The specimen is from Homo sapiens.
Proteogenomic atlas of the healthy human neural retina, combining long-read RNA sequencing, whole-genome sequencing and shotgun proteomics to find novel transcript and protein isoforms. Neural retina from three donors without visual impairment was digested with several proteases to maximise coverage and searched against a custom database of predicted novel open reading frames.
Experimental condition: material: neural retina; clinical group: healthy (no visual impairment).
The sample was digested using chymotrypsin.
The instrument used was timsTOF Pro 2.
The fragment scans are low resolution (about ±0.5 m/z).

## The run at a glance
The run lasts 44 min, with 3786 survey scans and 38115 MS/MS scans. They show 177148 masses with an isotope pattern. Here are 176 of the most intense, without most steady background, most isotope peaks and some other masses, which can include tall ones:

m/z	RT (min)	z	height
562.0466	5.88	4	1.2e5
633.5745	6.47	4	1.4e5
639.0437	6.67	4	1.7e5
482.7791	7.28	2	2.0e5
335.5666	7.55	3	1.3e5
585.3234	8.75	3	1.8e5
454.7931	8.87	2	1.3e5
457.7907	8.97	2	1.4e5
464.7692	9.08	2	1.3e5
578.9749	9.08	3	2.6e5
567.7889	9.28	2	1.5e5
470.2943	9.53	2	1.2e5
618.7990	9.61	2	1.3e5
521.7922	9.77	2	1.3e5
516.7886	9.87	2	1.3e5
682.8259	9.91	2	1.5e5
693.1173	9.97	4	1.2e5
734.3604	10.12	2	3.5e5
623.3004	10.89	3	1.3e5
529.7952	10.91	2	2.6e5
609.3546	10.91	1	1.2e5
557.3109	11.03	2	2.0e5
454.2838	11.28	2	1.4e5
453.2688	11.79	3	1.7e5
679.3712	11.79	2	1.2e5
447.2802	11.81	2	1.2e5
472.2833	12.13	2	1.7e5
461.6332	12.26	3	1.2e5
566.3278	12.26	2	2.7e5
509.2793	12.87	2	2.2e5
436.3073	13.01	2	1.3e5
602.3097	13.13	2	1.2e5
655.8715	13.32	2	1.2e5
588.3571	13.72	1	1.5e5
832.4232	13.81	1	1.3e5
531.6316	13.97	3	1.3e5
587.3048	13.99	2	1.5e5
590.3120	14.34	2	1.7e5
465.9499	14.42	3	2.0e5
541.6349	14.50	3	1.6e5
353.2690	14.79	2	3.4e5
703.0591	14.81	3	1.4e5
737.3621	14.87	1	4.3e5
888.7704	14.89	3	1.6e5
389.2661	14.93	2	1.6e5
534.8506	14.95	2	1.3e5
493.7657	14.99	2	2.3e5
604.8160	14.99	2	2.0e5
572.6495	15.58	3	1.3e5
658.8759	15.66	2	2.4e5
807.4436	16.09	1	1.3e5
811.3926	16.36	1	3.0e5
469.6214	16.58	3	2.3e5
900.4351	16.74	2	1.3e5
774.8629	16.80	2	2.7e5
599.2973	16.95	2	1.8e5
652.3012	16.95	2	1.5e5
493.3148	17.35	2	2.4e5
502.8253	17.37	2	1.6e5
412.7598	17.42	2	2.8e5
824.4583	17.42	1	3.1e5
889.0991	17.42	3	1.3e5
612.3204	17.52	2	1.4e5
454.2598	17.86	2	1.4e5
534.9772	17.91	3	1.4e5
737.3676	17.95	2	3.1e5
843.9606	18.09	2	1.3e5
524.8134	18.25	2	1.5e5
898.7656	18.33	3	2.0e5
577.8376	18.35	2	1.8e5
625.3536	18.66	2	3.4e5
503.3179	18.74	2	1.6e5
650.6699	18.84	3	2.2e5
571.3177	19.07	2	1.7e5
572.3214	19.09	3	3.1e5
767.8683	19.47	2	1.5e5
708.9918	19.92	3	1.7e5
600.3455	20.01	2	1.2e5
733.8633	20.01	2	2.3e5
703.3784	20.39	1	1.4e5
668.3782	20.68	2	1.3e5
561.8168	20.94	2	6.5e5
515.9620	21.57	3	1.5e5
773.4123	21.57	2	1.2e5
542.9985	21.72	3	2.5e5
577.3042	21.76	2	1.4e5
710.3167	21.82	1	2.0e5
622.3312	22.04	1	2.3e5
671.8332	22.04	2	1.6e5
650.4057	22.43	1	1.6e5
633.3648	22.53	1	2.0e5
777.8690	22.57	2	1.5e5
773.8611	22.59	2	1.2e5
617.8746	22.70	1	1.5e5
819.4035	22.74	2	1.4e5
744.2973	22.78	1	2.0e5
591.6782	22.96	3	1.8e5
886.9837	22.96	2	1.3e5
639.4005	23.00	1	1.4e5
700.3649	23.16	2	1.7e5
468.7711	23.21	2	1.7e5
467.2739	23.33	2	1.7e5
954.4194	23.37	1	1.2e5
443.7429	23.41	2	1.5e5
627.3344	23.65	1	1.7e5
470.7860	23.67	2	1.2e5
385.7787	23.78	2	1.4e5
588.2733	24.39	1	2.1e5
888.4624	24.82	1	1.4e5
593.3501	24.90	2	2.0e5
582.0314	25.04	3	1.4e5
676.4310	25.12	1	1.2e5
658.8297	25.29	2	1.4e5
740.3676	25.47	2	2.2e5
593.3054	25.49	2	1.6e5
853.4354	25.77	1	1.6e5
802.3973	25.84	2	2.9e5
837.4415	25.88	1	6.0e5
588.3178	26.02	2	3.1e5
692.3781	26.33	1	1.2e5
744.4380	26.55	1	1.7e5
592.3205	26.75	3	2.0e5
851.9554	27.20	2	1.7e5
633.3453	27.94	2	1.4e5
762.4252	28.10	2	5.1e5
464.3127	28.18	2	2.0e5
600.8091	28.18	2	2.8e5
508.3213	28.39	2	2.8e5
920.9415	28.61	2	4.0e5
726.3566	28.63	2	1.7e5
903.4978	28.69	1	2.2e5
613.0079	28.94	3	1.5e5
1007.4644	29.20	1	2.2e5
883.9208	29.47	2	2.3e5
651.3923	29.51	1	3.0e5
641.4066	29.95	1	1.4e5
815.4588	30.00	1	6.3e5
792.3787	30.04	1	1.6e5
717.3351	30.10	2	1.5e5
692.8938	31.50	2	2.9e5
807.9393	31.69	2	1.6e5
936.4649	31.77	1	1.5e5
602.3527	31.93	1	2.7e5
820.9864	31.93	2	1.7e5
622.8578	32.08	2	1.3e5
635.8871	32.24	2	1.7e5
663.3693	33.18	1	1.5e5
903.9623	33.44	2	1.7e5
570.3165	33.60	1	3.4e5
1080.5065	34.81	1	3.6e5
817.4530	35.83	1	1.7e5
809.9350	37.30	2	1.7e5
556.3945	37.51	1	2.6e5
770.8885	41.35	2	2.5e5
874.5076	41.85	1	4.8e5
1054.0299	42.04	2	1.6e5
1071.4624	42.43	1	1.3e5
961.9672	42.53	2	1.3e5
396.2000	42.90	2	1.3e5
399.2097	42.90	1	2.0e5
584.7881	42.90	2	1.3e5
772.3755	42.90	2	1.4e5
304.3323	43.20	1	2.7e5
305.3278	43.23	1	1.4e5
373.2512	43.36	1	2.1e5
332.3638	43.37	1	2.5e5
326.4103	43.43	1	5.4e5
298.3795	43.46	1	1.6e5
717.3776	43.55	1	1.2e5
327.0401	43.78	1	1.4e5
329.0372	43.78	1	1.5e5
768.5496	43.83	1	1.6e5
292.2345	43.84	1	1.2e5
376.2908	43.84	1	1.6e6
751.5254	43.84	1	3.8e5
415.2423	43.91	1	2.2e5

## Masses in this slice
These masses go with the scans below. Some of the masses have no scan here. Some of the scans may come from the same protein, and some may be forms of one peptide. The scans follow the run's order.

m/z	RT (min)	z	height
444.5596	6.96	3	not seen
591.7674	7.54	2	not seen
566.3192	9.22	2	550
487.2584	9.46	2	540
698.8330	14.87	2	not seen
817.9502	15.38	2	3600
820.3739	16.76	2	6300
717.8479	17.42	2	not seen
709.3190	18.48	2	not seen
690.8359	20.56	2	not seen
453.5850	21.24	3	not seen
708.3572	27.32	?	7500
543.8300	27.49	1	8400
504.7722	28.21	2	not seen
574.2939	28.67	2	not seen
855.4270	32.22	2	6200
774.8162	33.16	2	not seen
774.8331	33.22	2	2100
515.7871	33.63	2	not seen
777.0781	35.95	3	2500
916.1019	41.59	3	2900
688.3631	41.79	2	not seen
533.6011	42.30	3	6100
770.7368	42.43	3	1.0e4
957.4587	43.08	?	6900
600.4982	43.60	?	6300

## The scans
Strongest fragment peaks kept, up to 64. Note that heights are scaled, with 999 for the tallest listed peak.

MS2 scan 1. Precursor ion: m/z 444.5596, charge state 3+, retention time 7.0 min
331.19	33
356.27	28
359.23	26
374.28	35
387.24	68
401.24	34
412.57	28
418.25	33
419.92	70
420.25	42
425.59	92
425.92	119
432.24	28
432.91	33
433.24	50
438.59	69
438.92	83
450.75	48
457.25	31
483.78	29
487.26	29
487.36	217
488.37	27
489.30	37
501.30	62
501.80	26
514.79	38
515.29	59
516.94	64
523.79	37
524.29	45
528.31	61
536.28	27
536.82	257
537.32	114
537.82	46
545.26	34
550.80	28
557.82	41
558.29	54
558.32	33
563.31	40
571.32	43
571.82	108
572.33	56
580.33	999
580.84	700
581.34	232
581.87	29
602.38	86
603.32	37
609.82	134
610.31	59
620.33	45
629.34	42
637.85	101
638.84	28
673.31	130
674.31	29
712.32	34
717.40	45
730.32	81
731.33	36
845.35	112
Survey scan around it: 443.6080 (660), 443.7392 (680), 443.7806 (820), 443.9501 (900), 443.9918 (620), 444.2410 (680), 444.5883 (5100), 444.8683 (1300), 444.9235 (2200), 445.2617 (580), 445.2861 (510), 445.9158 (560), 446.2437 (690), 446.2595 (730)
Annotation:
| m/z | ion |
|---|---|
| 487.36 | y4 |
| 602.38 | y5 +D |
| 717.40 | y6 +D |
| 359.23 | y6^2 |
| 501.30 | y8^2 +RQ |
| 580.33 | y10^2 +SA |
| 637.85 | y11^2 +D |
| 425.92 | y11^3 |
| 331.19 | b4 |
| 730.32 | b7 +RQD |
| 845.35 | b8 +D |
| 536.82 | y9^2 or b10^2 |
| 438.92 | parent-H2O^3 |
| 488.37 | y4 iso1 |
| 603.32 | y5 iso1 |
| 731.33 | b7 iso1 |
Candidate sequences: {"GDSARQDDARKL": "99%"}
From: Guanine nucleotide-binding protein G(t) subunit alpha-1 (GNAT1, P11488)

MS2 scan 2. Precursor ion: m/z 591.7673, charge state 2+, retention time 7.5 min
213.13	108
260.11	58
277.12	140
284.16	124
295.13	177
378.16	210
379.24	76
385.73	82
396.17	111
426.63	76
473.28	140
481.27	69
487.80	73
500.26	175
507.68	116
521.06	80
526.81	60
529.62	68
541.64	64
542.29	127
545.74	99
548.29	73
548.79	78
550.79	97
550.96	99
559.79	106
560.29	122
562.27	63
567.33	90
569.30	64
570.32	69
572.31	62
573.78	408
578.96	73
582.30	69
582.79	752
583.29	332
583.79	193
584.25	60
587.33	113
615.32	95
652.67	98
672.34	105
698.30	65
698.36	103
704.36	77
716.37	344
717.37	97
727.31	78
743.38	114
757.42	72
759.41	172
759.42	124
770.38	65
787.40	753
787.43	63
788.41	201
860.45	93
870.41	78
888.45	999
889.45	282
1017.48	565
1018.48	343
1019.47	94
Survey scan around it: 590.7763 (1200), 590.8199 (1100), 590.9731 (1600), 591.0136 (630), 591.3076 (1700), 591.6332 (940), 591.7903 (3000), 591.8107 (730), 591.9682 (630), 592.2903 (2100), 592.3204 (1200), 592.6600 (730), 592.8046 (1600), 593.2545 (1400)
Annotation:
| m/z | ion |
|---|---|
| 295.13 | y2 +EM[Oxidation] |
| 396.17 | y3 +T |
| 542.29 | y9^2 |
| 615.32 | b5 |
| 716.37 | b6 +T |
| 787.40 | b7 +A |
| 888.45 | b8 +T |
| 1017.48 | b9 +E |
| 277.12 | y2-H2O |
| 378.16 | y3-H2O |
| 698.36 | b6-H2O |
| 770.38 | b7-NH3 |
| 870.41 | b8-H2O |
| 587.33 | a5 |
| 759.41 | a7 |
| 860.45 | a8 |
| 582.79 | parent-H2O^2 |
| 379.24 | y3-H2O iso1 |
| 717.37 | b6 iso1 |
| 889.45 | b8 iso1 |
| 1018.48 | b9 iso1 |
Candidate sequences: {"VRTEETATEM[Oxidation]": "99%"}
From: A-kinase anchor protein 12 (AKAP12, Q02952)

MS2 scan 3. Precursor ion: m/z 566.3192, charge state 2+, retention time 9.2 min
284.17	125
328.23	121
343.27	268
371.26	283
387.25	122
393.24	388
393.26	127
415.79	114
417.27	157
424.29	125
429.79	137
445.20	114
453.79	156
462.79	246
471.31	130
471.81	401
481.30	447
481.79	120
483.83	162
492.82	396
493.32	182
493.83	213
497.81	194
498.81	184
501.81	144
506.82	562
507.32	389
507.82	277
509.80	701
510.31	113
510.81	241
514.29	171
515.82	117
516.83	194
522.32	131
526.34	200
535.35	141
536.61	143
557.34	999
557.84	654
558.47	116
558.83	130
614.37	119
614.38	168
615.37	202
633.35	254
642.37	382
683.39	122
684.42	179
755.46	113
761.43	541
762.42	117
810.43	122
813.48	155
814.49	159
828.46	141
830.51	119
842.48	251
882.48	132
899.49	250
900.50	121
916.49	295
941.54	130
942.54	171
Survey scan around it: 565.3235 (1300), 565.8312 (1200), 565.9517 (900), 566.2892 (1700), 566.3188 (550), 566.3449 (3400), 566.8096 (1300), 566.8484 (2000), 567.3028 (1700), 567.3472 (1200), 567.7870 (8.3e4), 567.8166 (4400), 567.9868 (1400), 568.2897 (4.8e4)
Annotation: no assignments
Candidate sequences: none found

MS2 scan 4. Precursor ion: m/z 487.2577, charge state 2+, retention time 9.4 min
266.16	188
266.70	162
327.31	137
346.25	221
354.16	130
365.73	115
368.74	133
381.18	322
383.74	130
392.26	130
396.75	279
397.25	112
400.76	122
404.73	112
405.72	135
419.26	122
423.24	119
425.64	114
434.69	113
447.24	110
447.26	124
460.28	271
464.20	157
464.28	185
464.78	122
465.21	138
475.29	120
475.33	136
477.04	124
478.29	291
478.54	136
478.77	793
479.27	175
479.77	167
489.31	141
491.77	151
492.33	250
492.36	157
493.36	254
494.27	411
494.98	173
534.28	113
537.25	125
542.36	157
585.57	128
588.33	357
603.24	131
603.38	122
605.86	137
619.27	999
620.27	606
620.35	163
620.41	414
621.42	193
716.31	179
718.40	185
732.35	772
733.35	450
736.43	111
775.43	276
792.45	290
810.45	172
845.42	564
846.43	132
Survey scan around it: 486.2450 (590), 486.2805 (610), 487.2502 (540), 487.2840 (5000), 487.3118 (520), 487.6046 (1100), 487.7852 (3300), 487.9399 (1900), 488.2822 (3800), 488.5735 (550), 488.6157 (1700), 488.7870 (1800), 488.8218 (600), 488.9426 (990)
Annotation:
| m/z | ion |
|---|---|
| 354.16 | y3 +DGY |
| 619.27 | y5 +HQ |
| 732.35 | y6 +I |
| 845.42 | y7 +I |
| 423.24 | y7^2 |
| 492.33 | b4 |
| 792.45 | b7 +QDG |
| 464.20 | y4-H2O |
| 475.33 | b4-NH3 |
| 603.38 | b5-NH3 |
| 718.40 | b6-NH3 |
| 775.43 | b7-NH3 |
| 327.31 | a3 |
| 478.29 | parent-H2O^2 |
| 733.35 | y6 iso1 |
| 846.43 | y7 iso1 |
Candidate sequences: {"KIIHQDGY": "99%"}
From: Guanine nucleotide-binding protein G(t) subunit alpha-1 (GNAT1, P11488) (or a close relative)

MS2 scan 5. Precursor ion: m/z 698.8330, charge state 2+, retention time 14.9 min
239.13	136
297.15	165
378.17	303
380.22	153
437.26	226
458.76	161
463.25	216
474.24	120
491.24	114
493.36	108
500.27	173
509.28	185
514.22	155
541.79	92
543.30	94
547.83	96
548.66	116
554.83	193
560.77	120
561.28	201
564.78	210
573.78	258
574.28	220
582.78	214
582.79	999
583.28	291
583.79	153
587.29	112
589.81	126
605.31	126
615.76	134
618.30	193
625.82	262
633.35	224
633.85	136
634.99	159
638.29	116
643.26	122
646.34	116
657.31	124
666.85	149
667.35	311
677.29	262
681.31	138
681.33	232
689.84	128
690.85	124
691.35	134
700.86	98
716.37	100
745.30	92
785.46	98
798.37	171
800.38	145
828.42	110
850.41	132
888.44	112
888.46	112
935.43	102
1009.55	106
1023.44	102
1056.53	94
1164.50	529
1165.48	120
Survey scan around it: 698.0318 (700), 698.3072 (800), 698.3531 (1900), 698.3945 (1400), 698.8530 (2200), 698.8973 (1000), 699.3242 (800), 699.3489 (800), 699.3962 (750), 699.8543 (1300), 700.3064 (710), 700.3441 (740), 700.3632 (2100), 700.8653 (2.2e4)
Relative to scan 2, the neutral mass is about 214.13 Da heavier. Shared peaks include that scan's b6 and b8. Moved by the same mass: that scan's y2 to 509.28 (y4 here).
Annotation:
| m/z | ion |
|---|---|
| 380.22 | y3 +M[Oxidation]LT |
| 509.28 | y4 +E |
| 681.33 | y6 +AT |
| 716.37 | b6 |
| 888.44 | b8 +AT |
| 1164.50 | b10 +EM[Oxidation] |
| 582.79 | b10^2 |
| 491.24 | y4-H2O |
| 239.13 | b2-NH3 |
| 587.29 | a5 |
| 689.84 | parent-H2O^2 |
| 1165.48 | b10 iso1 |
Candidate sequences: {"VRTEETATEM[Oxidation]LT": "85%"}
From: A-kinase anchor protein 12 (AKAP12, Q02952)

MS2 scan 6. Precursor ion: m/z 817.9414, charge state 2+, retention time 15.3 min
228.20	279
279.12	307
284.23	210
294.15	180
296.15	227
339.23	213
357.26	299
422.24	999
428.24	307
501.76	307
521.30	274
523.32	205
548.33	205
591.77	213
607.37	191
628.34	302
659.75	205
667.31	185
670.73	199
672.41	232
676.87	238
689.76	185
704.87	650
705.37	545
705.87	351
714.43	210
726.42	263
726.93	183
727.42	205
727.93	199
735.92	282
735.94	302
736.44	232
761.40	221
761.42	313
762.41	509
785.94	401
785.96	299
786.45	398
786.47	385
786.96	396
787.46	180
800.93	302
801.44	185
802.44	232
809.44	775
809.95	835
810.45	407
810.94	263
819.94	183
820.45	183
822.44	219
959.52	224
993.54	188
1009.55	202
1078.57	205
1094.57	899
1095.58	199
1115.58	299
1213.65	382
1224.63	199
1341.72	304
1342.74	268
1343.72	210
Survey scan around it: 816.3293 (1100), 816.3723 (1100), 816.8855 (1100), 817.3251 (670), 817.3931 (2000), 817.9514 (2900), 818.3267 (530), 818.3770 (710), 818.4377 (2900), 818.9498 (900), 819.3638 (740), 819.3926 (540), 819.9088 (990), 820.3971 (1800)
Annotation:
| m/z | ion |
|---|---|
| 294.15 | y2 +QM[Oxidation] |
| 422.24 | y3 +K |
| 521.30 | y4 +V |
| 822.44 | y7 +STI |
| 1094.57 | y10 +SGK |
| 704.87 | y14^2 |
| 761.42 | y15^2 +L |
| 284.23 | b3 +LLG |
| 628.34 | b7 |
| 1213.65 | b13 |
| 607.37 | b13^2 |
| 1341.72 | b14 +K |
| 523.32 | b6-H2O |
| 667.31 | b8-H2O |
| 1095.58 | y10 iso1 |
| 1342.74 | b14 iso1 |
Candidate sequences: {"LLGAGESGKSTIVKQM[Oxidation]": "99%"}
From: Guanine nucleotide-binding protein G(t) subunit alpha-1 (GNAT1, P11488) (or a close relative)

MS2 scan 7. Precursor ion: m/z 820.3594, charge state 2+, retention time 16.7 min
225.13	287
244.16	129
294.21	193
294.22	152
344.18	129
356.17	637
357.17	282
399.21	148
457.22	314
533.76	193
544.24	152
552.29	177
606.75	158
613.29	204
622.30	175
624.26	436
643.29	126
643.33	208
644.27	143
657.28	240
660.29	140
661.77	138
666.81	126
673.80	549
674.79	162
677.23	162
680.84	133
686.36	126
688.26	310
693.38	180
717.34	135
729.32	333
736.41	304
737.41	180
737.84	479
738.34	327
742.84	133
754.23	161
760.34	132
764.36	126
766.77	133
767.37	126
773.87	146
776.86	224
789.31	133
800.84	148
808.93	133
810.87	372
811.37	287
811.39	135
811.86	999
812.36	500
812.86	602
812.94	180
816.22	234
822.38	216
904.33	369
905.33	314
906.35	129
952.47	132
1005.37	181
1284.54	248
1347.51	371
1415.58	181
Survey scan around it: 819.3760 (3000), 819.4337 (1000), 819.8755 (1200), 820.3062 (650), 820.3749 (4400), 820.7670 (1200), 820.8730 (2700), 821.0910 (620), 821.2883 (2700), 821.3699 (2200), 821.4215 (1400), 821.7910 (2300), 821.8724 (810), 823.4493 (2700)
Annotation:
| m/z | ion |
|---|---|
| 294.21 | y2 +KF |
| 736.41 | y6 |
| 952.47 | y8 +TD |
| 1284.54 | y11 +TC[Carbamidomethyl]A |
| 1415.58 | y12 +M |
| 776.86 | y13^2 +H |
| 225.13 | b2 +SH |
| 356.17 | b3 +M |
| 457.22 | b4 +T |
| 688.26 | b6 +C[Carbamidomethyl]A |
| 789.31 | b7 +T |
| 904.33 | b8 +D |
| 1005.37 | b9 +T |
| 624.26 | b11^2 +QN |
| 673.80 | b12^2 +V |
| 737.84 | b13^2 +K |
| 660.29 | a6 |
| 810.87 | parent-H2O^2 |
| 737.41 | y6 iso1 |
Candidate sequences: {"SHMTC[Carbamidomethyl]ATDTQNVKF": "99%"}
From: Guanine nucleotide-binding protein G(t) subunit alpha-1 (GNAT1, P11488) (or a close relative)

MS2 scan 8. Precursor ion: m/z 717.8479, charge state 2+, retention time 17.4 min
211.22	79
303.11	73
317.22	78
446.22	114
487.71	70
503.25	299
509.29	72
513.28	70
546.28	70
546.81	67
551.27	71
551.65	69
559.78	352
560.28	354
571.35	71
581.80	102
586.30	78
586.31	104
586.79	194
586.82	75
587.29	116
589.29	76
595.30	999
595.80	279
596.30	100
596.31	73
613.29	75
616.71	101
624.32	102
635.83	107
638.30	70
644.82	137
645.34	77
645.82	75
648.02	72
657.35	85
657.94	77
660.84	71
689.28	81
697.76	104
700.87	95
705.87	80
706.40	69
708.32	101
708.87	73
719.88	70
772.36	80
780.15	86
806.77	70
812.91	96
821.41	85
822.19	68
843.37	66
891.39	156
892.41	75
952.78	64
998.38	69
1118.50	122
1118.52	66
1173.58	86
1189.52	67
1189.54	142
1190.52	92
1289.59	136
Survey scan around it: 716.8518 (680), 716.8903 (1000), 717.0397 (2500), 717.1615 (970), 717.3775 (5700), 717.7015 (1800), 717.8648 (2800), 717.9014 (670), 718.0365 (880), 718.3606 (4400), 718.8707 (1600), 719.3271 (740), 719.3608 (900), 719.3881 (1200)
Annotation:
| m/z | ion |
|---|---|
| 317.22 | y3 +AVQ |
| 772.36 | y7 |
| 1173.58 | y11 |
| 587.29 | y11^2 |
| 891.39 | b8 |
| 446.22 | b8^2 |
| 503.25 | b9^2 +N |
| 1118.50 | b10 +L |
| 559.78 | b10^2 |
| 1189.54 | b11 +A |
| 595.30 | b11^2 |
| 644.82 | b12^2 +V |
| 645.34 | b6-H2O |
| 708.87 | parent-H2O^2 |
| 892.41 | b8 iso1 |
| 1190.52 | b11 iso1 |
Candidate sequences: {"TC[Carbamidomethyl]SGEKEVNLAVQ": "99%"}
From: 4-trimethylaminobutyraldehyde dehydrogenase (ALDH9A1, P49189)

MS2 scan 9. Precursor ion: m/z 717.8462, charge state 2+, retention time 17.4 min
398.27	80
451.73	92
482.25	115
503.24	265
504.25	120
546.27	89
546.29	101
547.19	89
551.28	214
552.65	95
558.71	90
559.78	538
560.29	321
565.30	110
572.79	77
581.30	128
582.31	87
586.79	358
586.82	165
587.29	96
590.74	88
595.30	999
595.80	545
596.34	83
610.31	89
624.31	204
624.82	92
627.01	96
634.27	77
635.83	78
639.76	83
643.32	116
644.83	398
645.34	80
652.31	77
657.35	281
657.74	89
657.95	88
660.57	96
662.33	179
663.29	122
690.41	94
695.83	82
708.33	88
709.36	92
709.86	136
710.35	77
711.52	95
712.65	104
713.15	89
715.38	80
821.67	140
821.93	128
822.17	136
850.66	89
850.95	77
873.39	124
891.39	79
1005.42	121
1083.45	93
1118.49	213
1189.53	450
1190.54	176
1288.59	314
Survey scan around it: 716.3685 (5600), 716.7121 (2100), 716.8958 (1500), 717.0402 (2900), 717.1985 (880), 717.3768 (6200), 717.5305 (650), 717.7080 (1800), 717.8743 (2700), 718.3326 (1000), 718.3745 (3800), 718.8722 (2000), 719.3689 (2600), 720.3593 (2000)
Same precursor as scan 8 and at about the same time. Recurring here: scan 8's b8, b10, b10^2, b11, b11^2, b12^2 and y11^2.
Annotation:
| m/z | ion |
|---|---|
| 643.32 | y6 |
| 587.29 | y11^2 |
| 891.39 | b8 |
| 1005.42 | b9 +N |
| 1118.49 | b10 +L |
| 559.78 | b10^2 |
| 1189.53 | b11 +A |
| 595.30 | b11^2 |
| 1288.59 | b12 +V |
| 644.83 | b12^2 |
| 645.34 | b6-H2O |
| 873.39 | b8-H2O |
| 635.83 | b12-H2O^2 |
| 1190.54 | b11 iso1 |
Candidate sequences: {"TC[Carbamidomethyl]SGEKEVNLAVQ": "99%"}
From: 4-trimethylaminobutyraldehyde dehydrogenase (ALDH9A1, P49189)

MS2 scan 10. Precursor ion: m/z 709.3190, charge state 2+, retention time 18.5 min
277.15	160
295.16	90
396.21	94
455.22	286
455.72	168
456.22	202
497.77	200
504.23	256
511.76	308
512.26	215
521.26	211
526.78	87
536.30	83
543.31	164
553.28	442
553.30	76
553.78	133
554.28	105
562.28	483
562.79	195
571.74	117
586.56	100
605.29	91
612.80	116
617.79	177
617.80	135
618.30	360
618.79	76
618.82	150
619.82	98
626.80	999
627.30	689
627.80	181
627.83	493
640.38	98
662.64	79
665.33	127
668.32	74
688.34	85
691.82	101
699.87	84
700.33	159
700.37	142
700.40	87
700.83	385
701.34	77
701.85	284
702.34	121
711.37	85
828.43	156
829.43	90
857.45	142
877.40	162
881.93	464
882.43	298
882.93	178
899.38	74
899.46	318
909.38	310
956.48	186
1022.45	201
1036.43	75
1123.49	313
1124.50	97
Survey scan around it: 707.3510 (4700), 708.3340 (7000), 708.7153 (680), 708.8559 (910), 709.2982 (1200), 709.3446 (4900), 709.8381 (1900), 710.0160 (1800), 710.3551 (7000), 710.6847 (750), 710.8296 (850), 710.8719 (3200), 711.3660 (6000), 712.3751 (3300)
Annotation:
| m/z | ion |
|---|---|
| 295.16 | y2 +EF |
| 396.21 | y3 +T |
| 882.43 | y7 |
| 536.30 | b4 |
| 665.33 | b5 +E |
| 909.38 | b7 +ED |
| 1022.45 | b8 +L |
| 511.76 | b8^2 |
| 1123.49 | b9 +T |
| 562.28 | b9^2 |
| 626.80 | b10^2 +E |
| 277.15 | y2-H2O |
| 553.30 | b9-H2O^2 |
| 700.33 | parent-H2O^2 |
| 1124.50 | b9 iso1 |
Candidate sequences: {"RNHQEEDLTEF": "99%"}
From: Protein canopy homolog 3 (CNPY3, Q9BT09)

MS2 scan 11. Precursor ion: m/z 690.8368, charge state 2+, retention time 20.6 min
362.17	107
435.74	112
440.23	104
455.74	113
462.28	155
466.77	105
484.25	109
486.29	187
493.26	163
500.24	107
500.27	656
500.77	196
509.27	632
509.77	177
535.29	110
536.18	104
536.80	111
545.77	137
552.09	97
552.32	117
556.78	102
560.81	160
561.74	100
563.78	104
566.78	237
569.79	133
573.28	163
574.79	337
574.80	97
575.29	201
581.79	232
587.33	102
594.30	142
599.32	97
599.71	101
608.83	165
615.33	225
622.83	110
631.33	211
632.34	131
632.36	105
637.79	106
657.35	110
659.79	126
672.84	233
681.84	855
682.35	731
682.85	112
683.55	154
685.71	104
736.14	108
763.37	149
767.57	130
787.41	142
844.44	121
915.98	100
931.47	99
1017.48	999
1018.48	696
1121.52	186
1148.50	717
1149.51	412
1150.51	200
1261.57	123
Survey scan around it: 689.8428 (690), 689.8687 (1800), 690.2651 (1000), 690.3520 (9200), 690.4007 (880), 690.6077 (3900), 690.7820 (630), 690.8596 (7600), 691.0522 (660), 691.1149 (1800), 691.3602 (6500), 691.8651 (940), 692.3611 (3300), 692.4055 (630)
Relative to scan 5, the neutral mass is about 15.99 Da lighter. Shifted by that mass, divided by the ion's charge: that scan's b10 to 1148.50, b10^2 to 574.79, y4 to 493.26.
Annotation:
| m/z | ion |
|---|---|
| 493.26 | y4 |
| 594.30 | y5 +T |
| 486.29 | b4 |
| 615.33 | b5 +E |
| 787.41 | b7 +TA |
| 1017.48 | b9 +TE |
| 509.27 | b9^2 |
| 1148.50 | b10 +M |
| 574.79 | b10^2 |
| 1261.57 | b11 +L |
| 587.33 | a5 |
| 681.84 | parent-H2O^2 |
| 1018.48 | b9 iso1 |
| 1149.51 | b10 iso1 |
Candidate sequences: {"VRTEETATEMLT": "99%"}
From: A-kinase anchor protein 12 (AKAP12, Q02952)

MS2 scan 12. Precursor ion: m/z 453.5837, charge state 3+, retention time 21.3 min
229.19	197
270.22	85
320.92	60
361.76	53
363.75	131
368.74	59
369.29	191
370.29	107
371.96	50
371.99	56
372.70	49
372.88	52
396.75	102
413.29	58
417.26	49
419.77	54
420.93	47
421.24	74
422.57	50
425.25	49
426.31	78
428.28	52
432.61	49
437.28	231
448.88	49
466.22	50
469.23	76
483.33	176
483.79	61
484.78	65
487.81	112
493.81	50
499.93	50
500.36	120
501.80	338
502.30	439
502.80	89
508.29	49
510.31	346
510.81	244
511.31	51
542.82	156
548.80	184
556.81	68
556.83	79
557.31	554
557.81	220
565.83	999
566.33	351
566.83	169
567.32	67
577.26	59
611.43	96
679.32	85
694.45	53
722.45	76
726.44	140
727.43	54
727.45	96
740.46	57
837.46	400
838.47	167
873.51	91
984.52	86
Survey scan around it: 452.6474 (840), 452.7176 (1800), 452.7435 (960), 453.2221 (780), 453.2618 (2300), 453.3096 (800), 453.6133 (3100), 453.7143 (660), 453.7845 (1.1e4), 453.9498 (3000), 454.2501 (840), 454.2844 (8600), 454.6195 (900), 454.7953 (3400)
Annotation:
| m/z | ion |
|---|---|
| 229.19 | y2 +PL |
| 270.22 | b2 +RL |
| 369.29 | b3 +V |
| 426.31 | b4 +G |
| 483.33 | b5 +G |
| 611.43 | b6 +K |
| 726.44 | b7 +D |
| 363.75 | b7^2 |
| 873.51 | b8 +F |
| 437.28 | b8^2 |
| 501.80 | b9^2 +E |
| 565.83 | b10^2 +Q |
| 469.23 | y4-NH3 |
| 984.52 | b9-H2O |
| 727.43 | b7 iso1 |
Candidate sequences: {"RLVGGKDFEQPL": "99%"}
From: PDZ and LIM domain protein 1 (PDLIM1, O00151)

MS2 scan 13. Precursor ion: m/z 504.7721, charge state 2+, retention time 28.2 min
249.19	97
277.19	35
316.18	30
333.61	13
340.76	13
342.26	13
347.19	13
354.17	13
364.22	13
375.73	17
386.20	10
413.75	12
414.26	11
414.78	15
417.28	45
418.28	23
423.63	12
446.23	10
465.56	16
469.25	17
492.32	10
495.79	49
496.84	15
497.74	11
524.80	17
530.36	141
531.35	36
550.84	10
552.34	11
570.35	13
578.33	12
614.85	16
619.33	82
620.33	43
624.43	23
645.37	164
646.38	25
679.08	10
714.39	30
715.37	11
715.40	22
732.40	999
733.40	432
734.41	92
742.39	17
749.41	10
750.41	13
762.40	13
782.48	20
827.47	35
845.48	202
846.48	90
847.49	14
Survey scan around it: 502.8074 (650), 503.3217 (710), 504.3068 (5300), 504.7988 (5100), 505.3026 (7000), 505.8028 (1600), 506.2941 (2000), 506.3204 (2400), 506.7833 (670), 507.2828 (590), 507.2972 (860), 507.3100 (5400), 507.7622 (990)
Annotation:
| m/z | ion |
|---|---|
| 417.28 | y3 +ERL |
| 530.36 | y4 +L |
| 645.37 | y5 +D |
| 732.40 | y6 +S |
| 845.48 | y7 +L |
| 277.19 | b2 +YL |
| 714.39 | y6-H2O |
| 827.47 | y7-H2O |
| 249.19 | a2 |
| 495.79 | parent-H2O^2 |
| 531.35 | y4 iso1 |
| 646.38 | y5 iso1 |
| 733.40 | y6 iso1 |
| 846.48 | y7 iso1 |
Candidate sequences: {"YLSDLERL": "99%"}
From: Guanine nucleotide-binding protein G(t) subunit alpha-1 (GNAT1, P11488)

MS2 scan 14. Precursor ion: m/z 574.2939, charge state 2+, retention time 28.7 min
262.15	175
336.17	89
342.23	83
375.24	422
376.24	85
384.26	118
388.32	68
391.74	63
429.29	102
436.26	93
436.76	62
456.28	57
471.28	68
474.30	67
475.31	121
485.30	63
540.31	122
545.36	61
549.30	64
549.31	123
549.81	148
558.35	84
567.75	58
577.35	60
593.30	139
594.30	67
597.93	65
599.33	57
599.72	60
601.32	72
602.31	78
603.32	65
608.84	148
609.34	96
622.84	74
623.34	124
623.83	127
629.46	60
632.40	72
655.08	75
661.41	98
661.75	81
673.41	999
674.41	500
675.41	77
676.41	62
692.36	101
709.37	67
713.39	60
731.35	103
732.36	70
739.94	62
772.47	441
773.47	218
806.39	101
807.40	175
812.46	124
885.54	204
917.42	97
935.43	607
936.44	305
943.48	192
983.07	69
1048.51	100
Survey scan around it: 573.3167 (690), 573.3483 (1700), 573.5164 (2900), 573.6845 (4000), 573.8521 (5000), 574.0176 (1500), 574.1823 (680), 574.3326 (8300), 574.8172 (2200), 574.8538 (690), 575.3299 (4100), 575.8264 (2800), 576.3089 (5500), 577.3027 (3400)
Annotation:
| m/z | ion |
|---|---|
| 336.17 | y2 +MW |
| 593.30 | y4 +KE |
| 692.36 | y5 +V |
| 806.39 | y6 +N |
| 935.43 | y7 +E |
| 1048.51 | y8 +L |
| 342.23 | b3 +VLE |
| 456.28 | b4 +N |
| 812.46 | b7 +VKE |
| 943.48 | b8 +M |
| 917.42 | y7-H2O |
| 594.30 | y4 iso1 |
| 936.44 | y7 iso1 |
Candidate sequences: {"VLENVKEMW": "99%"}
From: Small nuclear ribonucleoprotein Sm D2 (SNRPD2, P62316)

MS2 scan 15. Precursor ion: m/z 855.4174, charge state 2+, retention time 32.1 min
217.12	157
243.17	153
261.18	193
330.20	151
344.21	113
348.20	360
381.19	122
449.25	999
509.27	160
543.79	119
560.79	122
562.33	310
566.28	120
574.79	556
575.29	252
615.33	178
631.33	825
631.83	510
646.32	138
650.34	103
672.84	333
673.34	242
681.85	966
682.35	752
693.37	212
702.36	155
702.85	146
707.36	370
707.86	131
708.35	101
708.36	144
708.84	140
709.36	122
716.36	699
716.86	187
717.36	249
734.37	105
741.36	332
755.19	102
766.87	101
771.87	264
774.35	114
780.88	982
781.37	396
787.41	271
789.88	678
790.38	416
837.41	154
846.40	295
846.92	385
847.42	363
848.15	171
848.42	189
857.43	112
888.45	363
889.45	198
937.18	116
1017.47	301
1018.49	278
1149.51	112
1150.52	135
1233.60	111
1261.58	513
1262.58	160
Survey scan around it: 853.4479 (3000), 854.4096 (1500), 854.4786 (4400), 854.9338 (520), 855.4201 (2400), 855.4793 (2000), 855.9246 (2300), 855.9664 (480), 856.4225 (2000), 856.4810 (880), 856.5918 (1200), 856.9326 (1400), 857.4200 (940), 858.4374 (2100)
Against scan 11, this peptide measures about 329.16 Da heavier. Shared peaks include that scan's b5, b7, b9, b9^2, b10^2 and b11.
Annotation:
| m/z | ion |
|---|---|
| 261.18 | y2 +EL |
| 348.20 | y3 +S |
| 449.25 | y4 +T |
| 562.33 | y5 +L |
| 693.37 | y6 +M |
| 615.33 | b5 |
| 716.36 | b6 +T |
| 787.41 | b7 +A |
| 888.45 | b8 +T |
| 1017.47 | b9 +E |
| 509.27 | b9^2 |
| 574.79 | b10^2 +M |
| 1261.58 | b11 +L |
| 631.33 | b11^2 |
| 681.85 | b12^2 +T |
| 789.88 | b14^2 +SE |
| 243.17 | y2-H2O |
| 330.20 | y3-H2O |
| 1233.60 | a11 |
| 846.40 | parent-H2O^2 |
| 889.45 | b8 iso1 |
| 1262.58 | b11 iso1 |
Candidate sequences: {"VRTEETATEMLTSEL": "99%"}
From: A-kinase anchor protein 12 (AKAP12, Q02952)

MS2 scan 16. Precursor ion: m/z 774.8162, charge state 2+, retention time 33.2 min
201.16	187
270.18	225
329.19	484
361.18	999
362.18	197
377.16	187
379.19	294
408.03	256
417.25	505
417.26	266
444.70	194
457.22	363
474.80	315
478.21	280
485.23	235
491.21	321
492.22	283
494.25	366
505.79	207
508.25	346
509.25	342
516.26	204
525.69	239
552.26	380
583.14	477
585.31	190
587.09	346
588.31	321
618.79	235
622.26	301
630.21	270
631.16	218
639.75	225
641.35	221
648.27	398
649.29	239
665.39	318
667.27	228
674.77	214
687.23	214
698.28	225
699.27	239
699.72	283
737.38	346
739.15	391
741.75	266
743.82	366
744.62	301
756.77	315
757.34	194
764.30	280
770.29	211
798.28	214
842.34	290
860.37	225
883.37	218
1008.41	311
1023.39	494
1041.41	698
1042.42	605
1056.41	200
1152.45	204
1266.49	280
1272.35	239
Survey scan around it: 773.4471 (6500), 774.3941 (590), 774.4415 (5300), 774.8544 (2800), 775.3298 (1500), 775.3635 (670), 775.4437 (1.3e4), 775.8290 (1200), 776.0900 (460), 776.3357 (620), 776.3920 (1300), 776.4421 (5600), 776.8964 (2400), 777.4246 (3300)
Annotation:
| m/z | ion |
|---|---|
| 494.25 | y4 |
| 1041.41 | y9 |
| 201.16 | b2 +SI |
| 361.18 | b3 +C[Carbamidomethyl] |
| 508.25 | b4 +F |
| 883.37 | b7 +PDY |
| 1152.45 | b10 +DGP |
| 1266.49 | b11 +N |
| 379.19 | y3-H2O |
| 362.18 | b3 iso1 |
Candidate sequences: {"SIC[Carbamidomethyl]FPDYDGPNTY": "99%"}
From: Guanine nucleotide-binding protein G(t) subunit alpha-1 (GNAT1, P11488)

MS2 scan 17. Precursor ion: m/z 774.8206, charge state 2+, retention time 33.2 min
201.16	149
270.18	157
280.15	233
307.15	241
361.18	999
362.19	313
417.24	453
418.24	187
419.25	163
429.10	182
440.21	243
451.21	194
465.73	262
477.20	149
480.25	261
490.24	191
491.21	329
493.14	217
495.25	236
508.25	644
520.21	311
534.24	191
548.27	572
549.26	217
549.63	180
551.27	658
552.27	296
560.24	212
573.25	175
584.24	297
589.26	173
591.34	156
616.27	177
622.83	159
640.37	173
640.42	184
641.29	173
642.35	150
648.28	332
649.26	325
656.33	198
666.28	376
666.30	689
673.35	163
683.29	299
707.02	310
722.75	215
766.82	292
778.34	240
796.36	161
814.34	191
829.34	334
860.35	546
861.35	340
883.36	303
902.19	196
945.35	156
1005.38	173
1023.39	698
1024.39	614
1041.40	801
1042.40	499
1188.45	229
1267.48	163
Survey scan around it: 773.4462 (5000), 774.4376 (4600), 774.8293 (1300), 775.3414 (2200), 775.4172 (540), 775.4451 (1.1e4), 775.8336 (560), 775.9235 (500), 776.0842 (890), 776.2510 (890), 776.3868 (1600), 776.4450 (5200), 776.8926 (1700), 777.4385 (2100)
Same precursor as scan 16 and at about the same time. The peaks in common include that scan's b2, b3, b4, b7 and y9.
Annotation:
| m/z | ion |
|---|---|
| 551.27 | y5 |
| 666.30 | y6 +D |
| 829.34 | y7 +Y |
| 1041.40 | y9 +PD |
| 1188.45 | y10 +F |
| 201.16 | b2 +SI |
| 361.18 | b3 +C[Carbamidomethyl] |
| 508.25 | b4 +F |
| 883.36 | b7 +PDY |
| 477.20 | y4-NH3 |
| 534.24 | y5-NH3 |
| 490.24 | b4-H2O |
| 480.25 | a4 |
| 362.19 | b3 iso1 |
| 552.27 | y5 iso1 |
| 1042.40 | y9 iso1 |
Candidate sequences: {"SIC[Carbamidomethyl]FPDYDGPNTY": "99%"}
From: Guanine nucleotide-binding protein G(t) subunit alpha-1 (GNAT1, P11488)

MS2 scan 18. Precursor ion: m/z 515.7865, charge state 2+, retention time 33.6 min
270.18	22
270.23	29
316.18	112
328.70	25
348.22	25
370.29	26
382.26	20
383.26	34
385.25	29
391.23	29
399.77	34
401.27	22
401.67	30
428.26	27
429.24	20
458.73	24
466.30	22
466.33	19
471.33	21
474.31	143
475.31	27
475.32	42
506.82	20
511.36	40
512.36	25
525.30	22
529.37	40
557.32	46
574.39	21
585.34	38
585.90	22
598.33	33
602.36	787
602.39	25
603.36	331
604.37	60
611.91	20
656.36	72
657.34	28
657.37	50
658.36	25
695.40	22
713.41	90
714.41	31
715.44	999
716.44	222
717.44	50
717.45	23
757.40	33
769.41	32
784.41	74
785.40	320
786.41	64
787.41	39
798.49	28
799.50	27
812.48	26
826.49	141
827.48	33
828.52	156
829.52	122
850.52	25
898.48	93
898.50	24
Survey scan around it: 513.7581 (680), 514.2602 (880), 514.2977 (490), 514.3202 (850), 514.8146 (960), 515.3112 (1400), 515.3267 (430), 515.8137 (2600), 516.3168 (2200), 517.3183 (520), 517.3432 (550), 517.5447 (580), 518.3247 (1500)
Annotation:
| m/z | ion |
|---|---|
| 474.31 | y3 +RLW |
| 602.36 | y4 +Q |
| 715.44 | y5 +I |
| 828.52 | y6 +I |
| 316.18 | b3 +SDI |
| 557.32 | b5 +IQ |
| 713.41 | b6 +R |
| 826.49 | b7 +L |
| 585.34 | y4-NH3 |
| 695.40 | b6-H2O |
| 401.27 | a4 |
| 475.31 | y3 iso1 |
| 714.41 | b6 iso1 |
| 716.44 | y5 iso1 |
| 827.48 | b7 iso1 |
Candidate sequences: {"SDIIQRLW": "99%"}
From: Guanine nucleotide-binding protein G(t) subunit alpha-1 (GNAT1, P11488)

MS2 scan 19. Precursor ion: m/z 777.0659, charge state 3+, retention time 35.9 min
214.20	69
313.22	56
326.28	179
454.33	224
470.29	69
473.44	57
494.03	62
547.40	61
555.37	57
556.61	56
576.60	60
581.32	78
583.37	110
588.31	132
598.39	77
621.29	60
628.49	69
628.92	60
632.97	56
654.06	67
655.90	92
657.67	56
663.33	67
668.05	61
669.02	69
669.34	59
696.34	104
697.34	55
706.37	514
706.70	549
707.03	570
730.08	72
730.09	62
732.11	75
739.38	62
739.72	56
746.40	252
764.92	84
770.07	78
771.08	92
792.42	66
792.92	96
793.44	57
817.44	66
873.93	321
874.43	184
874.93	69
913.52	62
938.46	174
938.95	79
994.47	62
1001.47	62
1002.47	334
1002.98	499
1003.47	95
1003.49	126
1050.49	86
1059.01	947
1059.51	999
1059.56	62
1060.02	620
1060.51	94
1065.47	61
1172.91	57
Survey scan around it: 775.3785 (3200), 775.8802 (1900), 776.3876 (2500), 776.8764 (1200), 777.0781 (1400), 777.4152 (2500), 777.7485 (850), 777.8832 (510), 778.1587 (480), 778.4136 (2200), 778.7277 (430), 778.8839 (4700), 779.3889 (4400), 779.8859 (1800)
Annotation:
| m/z | ion |
|---|---|
| 746.40 | y7 |
| 588.31 | y11^2 |
| 817.44 | y15^2 |
| 873.93 | y16^2 +I |
| 1002.98 | y18^2 +QE |
| 1059.51 | y19^2 +L |
| 326.28 | b3 +LVL |
| 454.33 | b4 +Q |
| 583.37 | b5 +E |
| 706.37 | b12^2 |
| 555.37 | a5 |
| 696.34 | y13^2 or b6 |
| 938.46 | y17^2 or b8 |
| 1050.49 | y19-NH3^2 or y19-H2O^2 |
| 771.08 | parent-H2O^3 |
Candidate sequences: {"LVLQEILESEEKGDPNKPSGF": "90%"}
From: PDZ and LIM domain protein 1 (PDLIM1, O00151)

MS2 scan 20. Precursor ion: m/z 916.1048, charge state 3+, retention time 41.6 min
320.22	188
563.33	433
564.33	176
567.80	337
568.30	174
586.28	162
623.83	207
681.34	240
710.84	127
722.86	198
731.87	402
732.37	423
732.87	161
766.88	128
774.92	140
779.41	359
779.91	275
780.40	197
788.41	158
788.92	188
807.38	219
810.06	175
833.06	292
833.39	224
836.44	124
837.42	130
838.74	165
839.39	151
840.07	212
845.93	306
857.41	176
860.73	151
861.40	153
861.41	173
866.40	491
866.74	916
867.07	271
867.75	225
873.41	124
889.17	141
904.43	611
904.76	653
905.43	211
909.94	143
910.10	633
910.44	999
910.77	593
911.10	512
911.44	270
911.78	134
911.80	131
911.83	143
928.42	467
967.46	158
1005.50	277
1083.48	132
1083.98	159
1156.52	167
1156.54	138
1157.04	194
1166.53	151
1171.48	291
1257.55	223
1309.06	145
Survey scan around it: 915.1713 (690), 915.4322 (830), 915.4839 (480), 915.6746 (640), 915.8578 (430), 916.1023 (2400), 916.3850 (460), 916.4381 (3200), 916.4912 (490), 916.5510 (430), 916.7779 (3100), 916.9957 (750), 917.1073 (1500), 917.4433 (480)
Annotation:
| m/z | ion |
|---|---|
| 320.22 | y3 +STL |
| 563.33 | y5 +KD |
| 928.42 | y8 +DSY |
| 1171.48 | y10 +NE |
| 586.28 | y10^2 |
| 807.38 | y14^2 |
| 623.83 | b12^2 |
| 681.34 | b13^2 +D |
| 731.87 | b14^2 +T |
| 788.41 | b15^2 +L |
| 909.94 | b17^2 +NE |
| 967.46 | b18^2 +D |
| 1157.04 | b21^2 +SYK |
| 1257.55 | b23^2 +DS |
| 722.86 | b14-H2O^2 |
| 779.41 | b15-H2O^2 |
| 836.44 | b16-H2O^2 |
| 564.33 | y5 iso1 |
Candidate sequences: {"AKTAFDDAIAELDTLNEDSYKDSTL": "90%"}
From: 14-3-3 protein gamma (YWHAG, P61981)

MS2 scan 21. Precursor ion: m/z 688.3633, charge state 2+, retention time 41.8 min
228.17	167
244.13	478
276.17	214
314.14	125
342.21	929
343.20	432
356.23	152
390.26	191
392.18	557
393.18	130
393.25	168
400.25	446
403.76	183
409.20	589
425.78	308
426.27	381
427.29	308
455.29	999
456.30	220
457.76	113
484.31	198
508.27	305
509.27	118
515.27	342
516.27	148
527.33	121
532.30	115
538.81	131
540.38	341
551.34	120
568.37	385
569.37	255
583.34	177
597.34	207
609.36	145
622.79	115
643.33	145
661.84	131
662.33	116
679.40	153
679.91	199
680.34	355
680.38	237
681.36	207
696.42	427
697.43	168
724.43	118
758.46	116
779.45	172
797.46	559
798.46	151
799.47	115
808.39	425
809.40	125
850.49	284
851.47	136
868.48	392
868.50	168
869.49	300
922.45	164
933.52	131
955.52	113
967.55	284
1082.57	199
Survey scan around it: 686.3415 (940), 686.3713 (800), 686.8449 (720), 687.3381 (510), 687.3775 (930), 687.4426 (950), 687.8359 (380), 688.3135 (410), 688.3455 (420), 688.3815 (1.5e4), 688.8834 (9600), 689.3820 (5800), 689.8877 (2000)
Annotation:
| m/z | ion |
|---|---|
| 409.20 | y3 +DQF |
| 508.27 | y4 +V |
| 680.34 | y6 +TA |
| 808.39 | y7 +Q |
| 228.17 | b2 +VQ |
| 342.21 | b3 +N |
| 455.29 | b4 +I |
| 568.37 | b5 +I |
| 696.42 | b6 +Q |
| 797.46 | b7 +T |
| 868.48 | b8 +A |
| 967.55 | b9 +V |
| 1082.57 | b10 +D |
| 276.17 | y2-H2O |
| 392.18 | y3-NH3 |
| 662.33 | y6-H2O |
| 551.34 | b5-NH3 |
| 779.45 | b7-H2O |
| 850.49 | b8-H2O |
| 314.14 | a3 |
| 540.38 | a5 |
| 393.18 | y3-NH3 iso1 |
| 456.30 | b4 iso1 |
| 509.27 | y4 iso1 |
| 697.43 | b6 iso1 |
| 798.46 | b7 iso1 |
| 809.40 | y7 iso1 |
Candidate sequences: {"VQNIIQTAVDQF": "99%"}
From: A-kinase anchor protein 12 (AKAP12, Q02952)

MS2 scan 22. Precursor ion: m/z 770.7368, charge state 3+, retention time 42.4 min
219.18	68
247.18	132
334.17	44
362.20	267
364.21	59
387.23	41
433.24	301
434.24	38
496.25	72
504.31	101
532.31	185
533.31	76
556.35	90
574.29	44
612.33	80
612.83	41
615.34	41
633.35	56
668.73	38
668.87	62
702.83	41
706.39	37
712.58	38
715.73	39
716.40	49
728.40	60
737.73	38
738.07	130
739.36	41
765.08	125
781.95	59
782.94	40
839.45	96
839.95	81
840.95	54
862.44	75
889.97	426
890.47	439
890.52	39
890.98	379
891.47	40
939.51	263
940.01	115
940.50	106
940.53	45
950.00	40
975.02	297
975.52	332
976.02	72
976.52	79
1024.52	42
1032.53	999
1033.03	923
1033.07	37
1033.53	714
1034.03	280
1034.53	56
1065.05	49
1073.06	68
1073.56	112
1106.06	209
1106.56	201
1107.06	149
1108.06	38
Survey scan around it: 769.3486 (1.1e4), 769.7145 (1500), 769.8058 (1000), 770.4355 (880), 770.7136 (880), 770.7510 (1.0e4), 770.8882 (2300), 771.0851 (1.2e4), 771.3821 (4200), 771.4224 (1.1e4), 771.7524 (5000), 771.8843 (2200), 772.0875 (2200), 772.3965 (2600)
Annotation:
| m/z | ion |
|---|---|
| 496.25 | y4 |
| 739.36 | y6 +KD |
| 612.33 | y10^2 |
| 668.87 | y11^2 +I |
| 781.95 | y13^2 +II |
| 839.45 | y14^2 +D |
| 889.97 | y15^2 +T |
| 939.51 | y16^2 +V |
| 975.52 | y17^2 +A |
| 1032.53 | y18^2 +D |
| 1106.06 | y19^2 +F |
| 738.07 | y19^3 |
| 247.18 | b2 +VF |
| 362.20 | b3 +D |
| 433.24 | b4 +A |
| 532.31 | b5 +V |
| 633.35 | b6 +T |
| 1073.56 | b19^2 |
| 615.34 | b6-H2O |
| 219.18 | a2 |
| 334.17 | a3 |
| 504.31 | a5 |
| 765.08 | parent-H2O^3 |
| 434.24 | b4 iso1 |
| 533.31 | b5 iso1 |
Candidate sequences: {"VFDAVTDIIIKENLKDC[Carbamidomethyl]GLF": "99%"}
From: Guanine nucleotide-binding protein G(t) subunit alpha-1 (GNAT1, P11488) (or a close relative)

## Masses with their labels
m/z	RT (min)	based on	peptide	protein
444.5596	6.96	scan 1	GDSARQDDARKL	GNAT1
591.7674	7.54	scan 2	VRTEETATEM[Oxidation]	AKAP12
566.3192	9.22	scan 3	unlabelled	-
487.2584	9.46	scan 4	KIIHQDGY	GNAT1 (or a close relative)
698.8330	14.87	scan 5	VRTEETATEM[Oxidation]LT	AKAP12
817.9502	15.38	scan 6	LLGAGESGKSTIVKQM[Oxidation]	GNAT1 (or a close relative)
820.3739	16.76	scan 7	SHMTC[Carbamidomethyl]ATDTQNVKF	GNAT1 (or a close relative)
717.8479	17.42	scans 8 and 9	TC[Carbamidomethyl]SGEKEVNLAVQ	ALDH9A1
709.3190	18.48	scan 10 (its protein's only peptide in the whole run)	RNHQEEDLTEF	CNPY3 (rests on one peptide)
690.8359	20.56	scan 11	VRTEETATEMLT	AKAP12
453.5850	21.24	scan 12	RLVGGKDFEQPL	PDLIM1
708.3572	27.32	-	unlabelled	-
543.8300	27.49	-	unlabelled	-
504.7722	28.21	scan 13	YLSDLERL	GNAT1
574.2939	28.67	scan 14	VLENVKEMW	SNRPD2
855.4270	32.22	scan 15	VRTEETATEMLTSEL	AKAP12
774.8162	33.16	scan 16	SIC[Carbamidomethyl]FPDYDGPNTY	GNAT1
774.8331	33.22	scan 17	SIC[Carbamidomethyl]FPDYDGPNTY	GNAT1
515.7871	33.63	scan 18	SDIIQRLW	GNAT1
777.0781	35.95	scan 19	LVLQEILESEEKGDPNKPSGF	PDLIM1
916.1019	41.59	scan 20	AKTAFDDAIAELDTLNEDSYKDSTL	YWHAG
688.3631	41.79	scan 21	VQNIIQTAVDQF	AKAP12
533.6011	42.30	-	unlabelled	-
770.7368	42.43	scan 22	VFDAVTDIIIKENLKDC[Carbamidomethyl]GLF	GNAT1 (or a close relative)
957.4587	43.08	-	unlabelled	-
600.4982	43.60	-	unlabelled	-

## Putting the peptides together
- Scans 1, 4, 6, 7, 13, 16, 17, 18 and 22: 8 peptides of Guanine nucleotide-binding protein G(t) subunit alpha-1 (GNAT1, P11488). These scans cover residues 34-57, 92-103, 120-127, 151-158, 280-292 and 317-350 of its 350 residues. 4 of the peptides could also come from a close relative.
- Scans 2, 5, 11, 15 and 21: 4 peptides of A-kinase anchor protein 12 (AKAP12, Q02952). These scans cover residues 1550-1576 of its 1782 residues.
- Scans 12 and 19: 2 peptides of PDZ and LIM domain protein 1 (PDLIM1, O00151). These scans cover residues 17-28 and 217-237 of its 329 residues.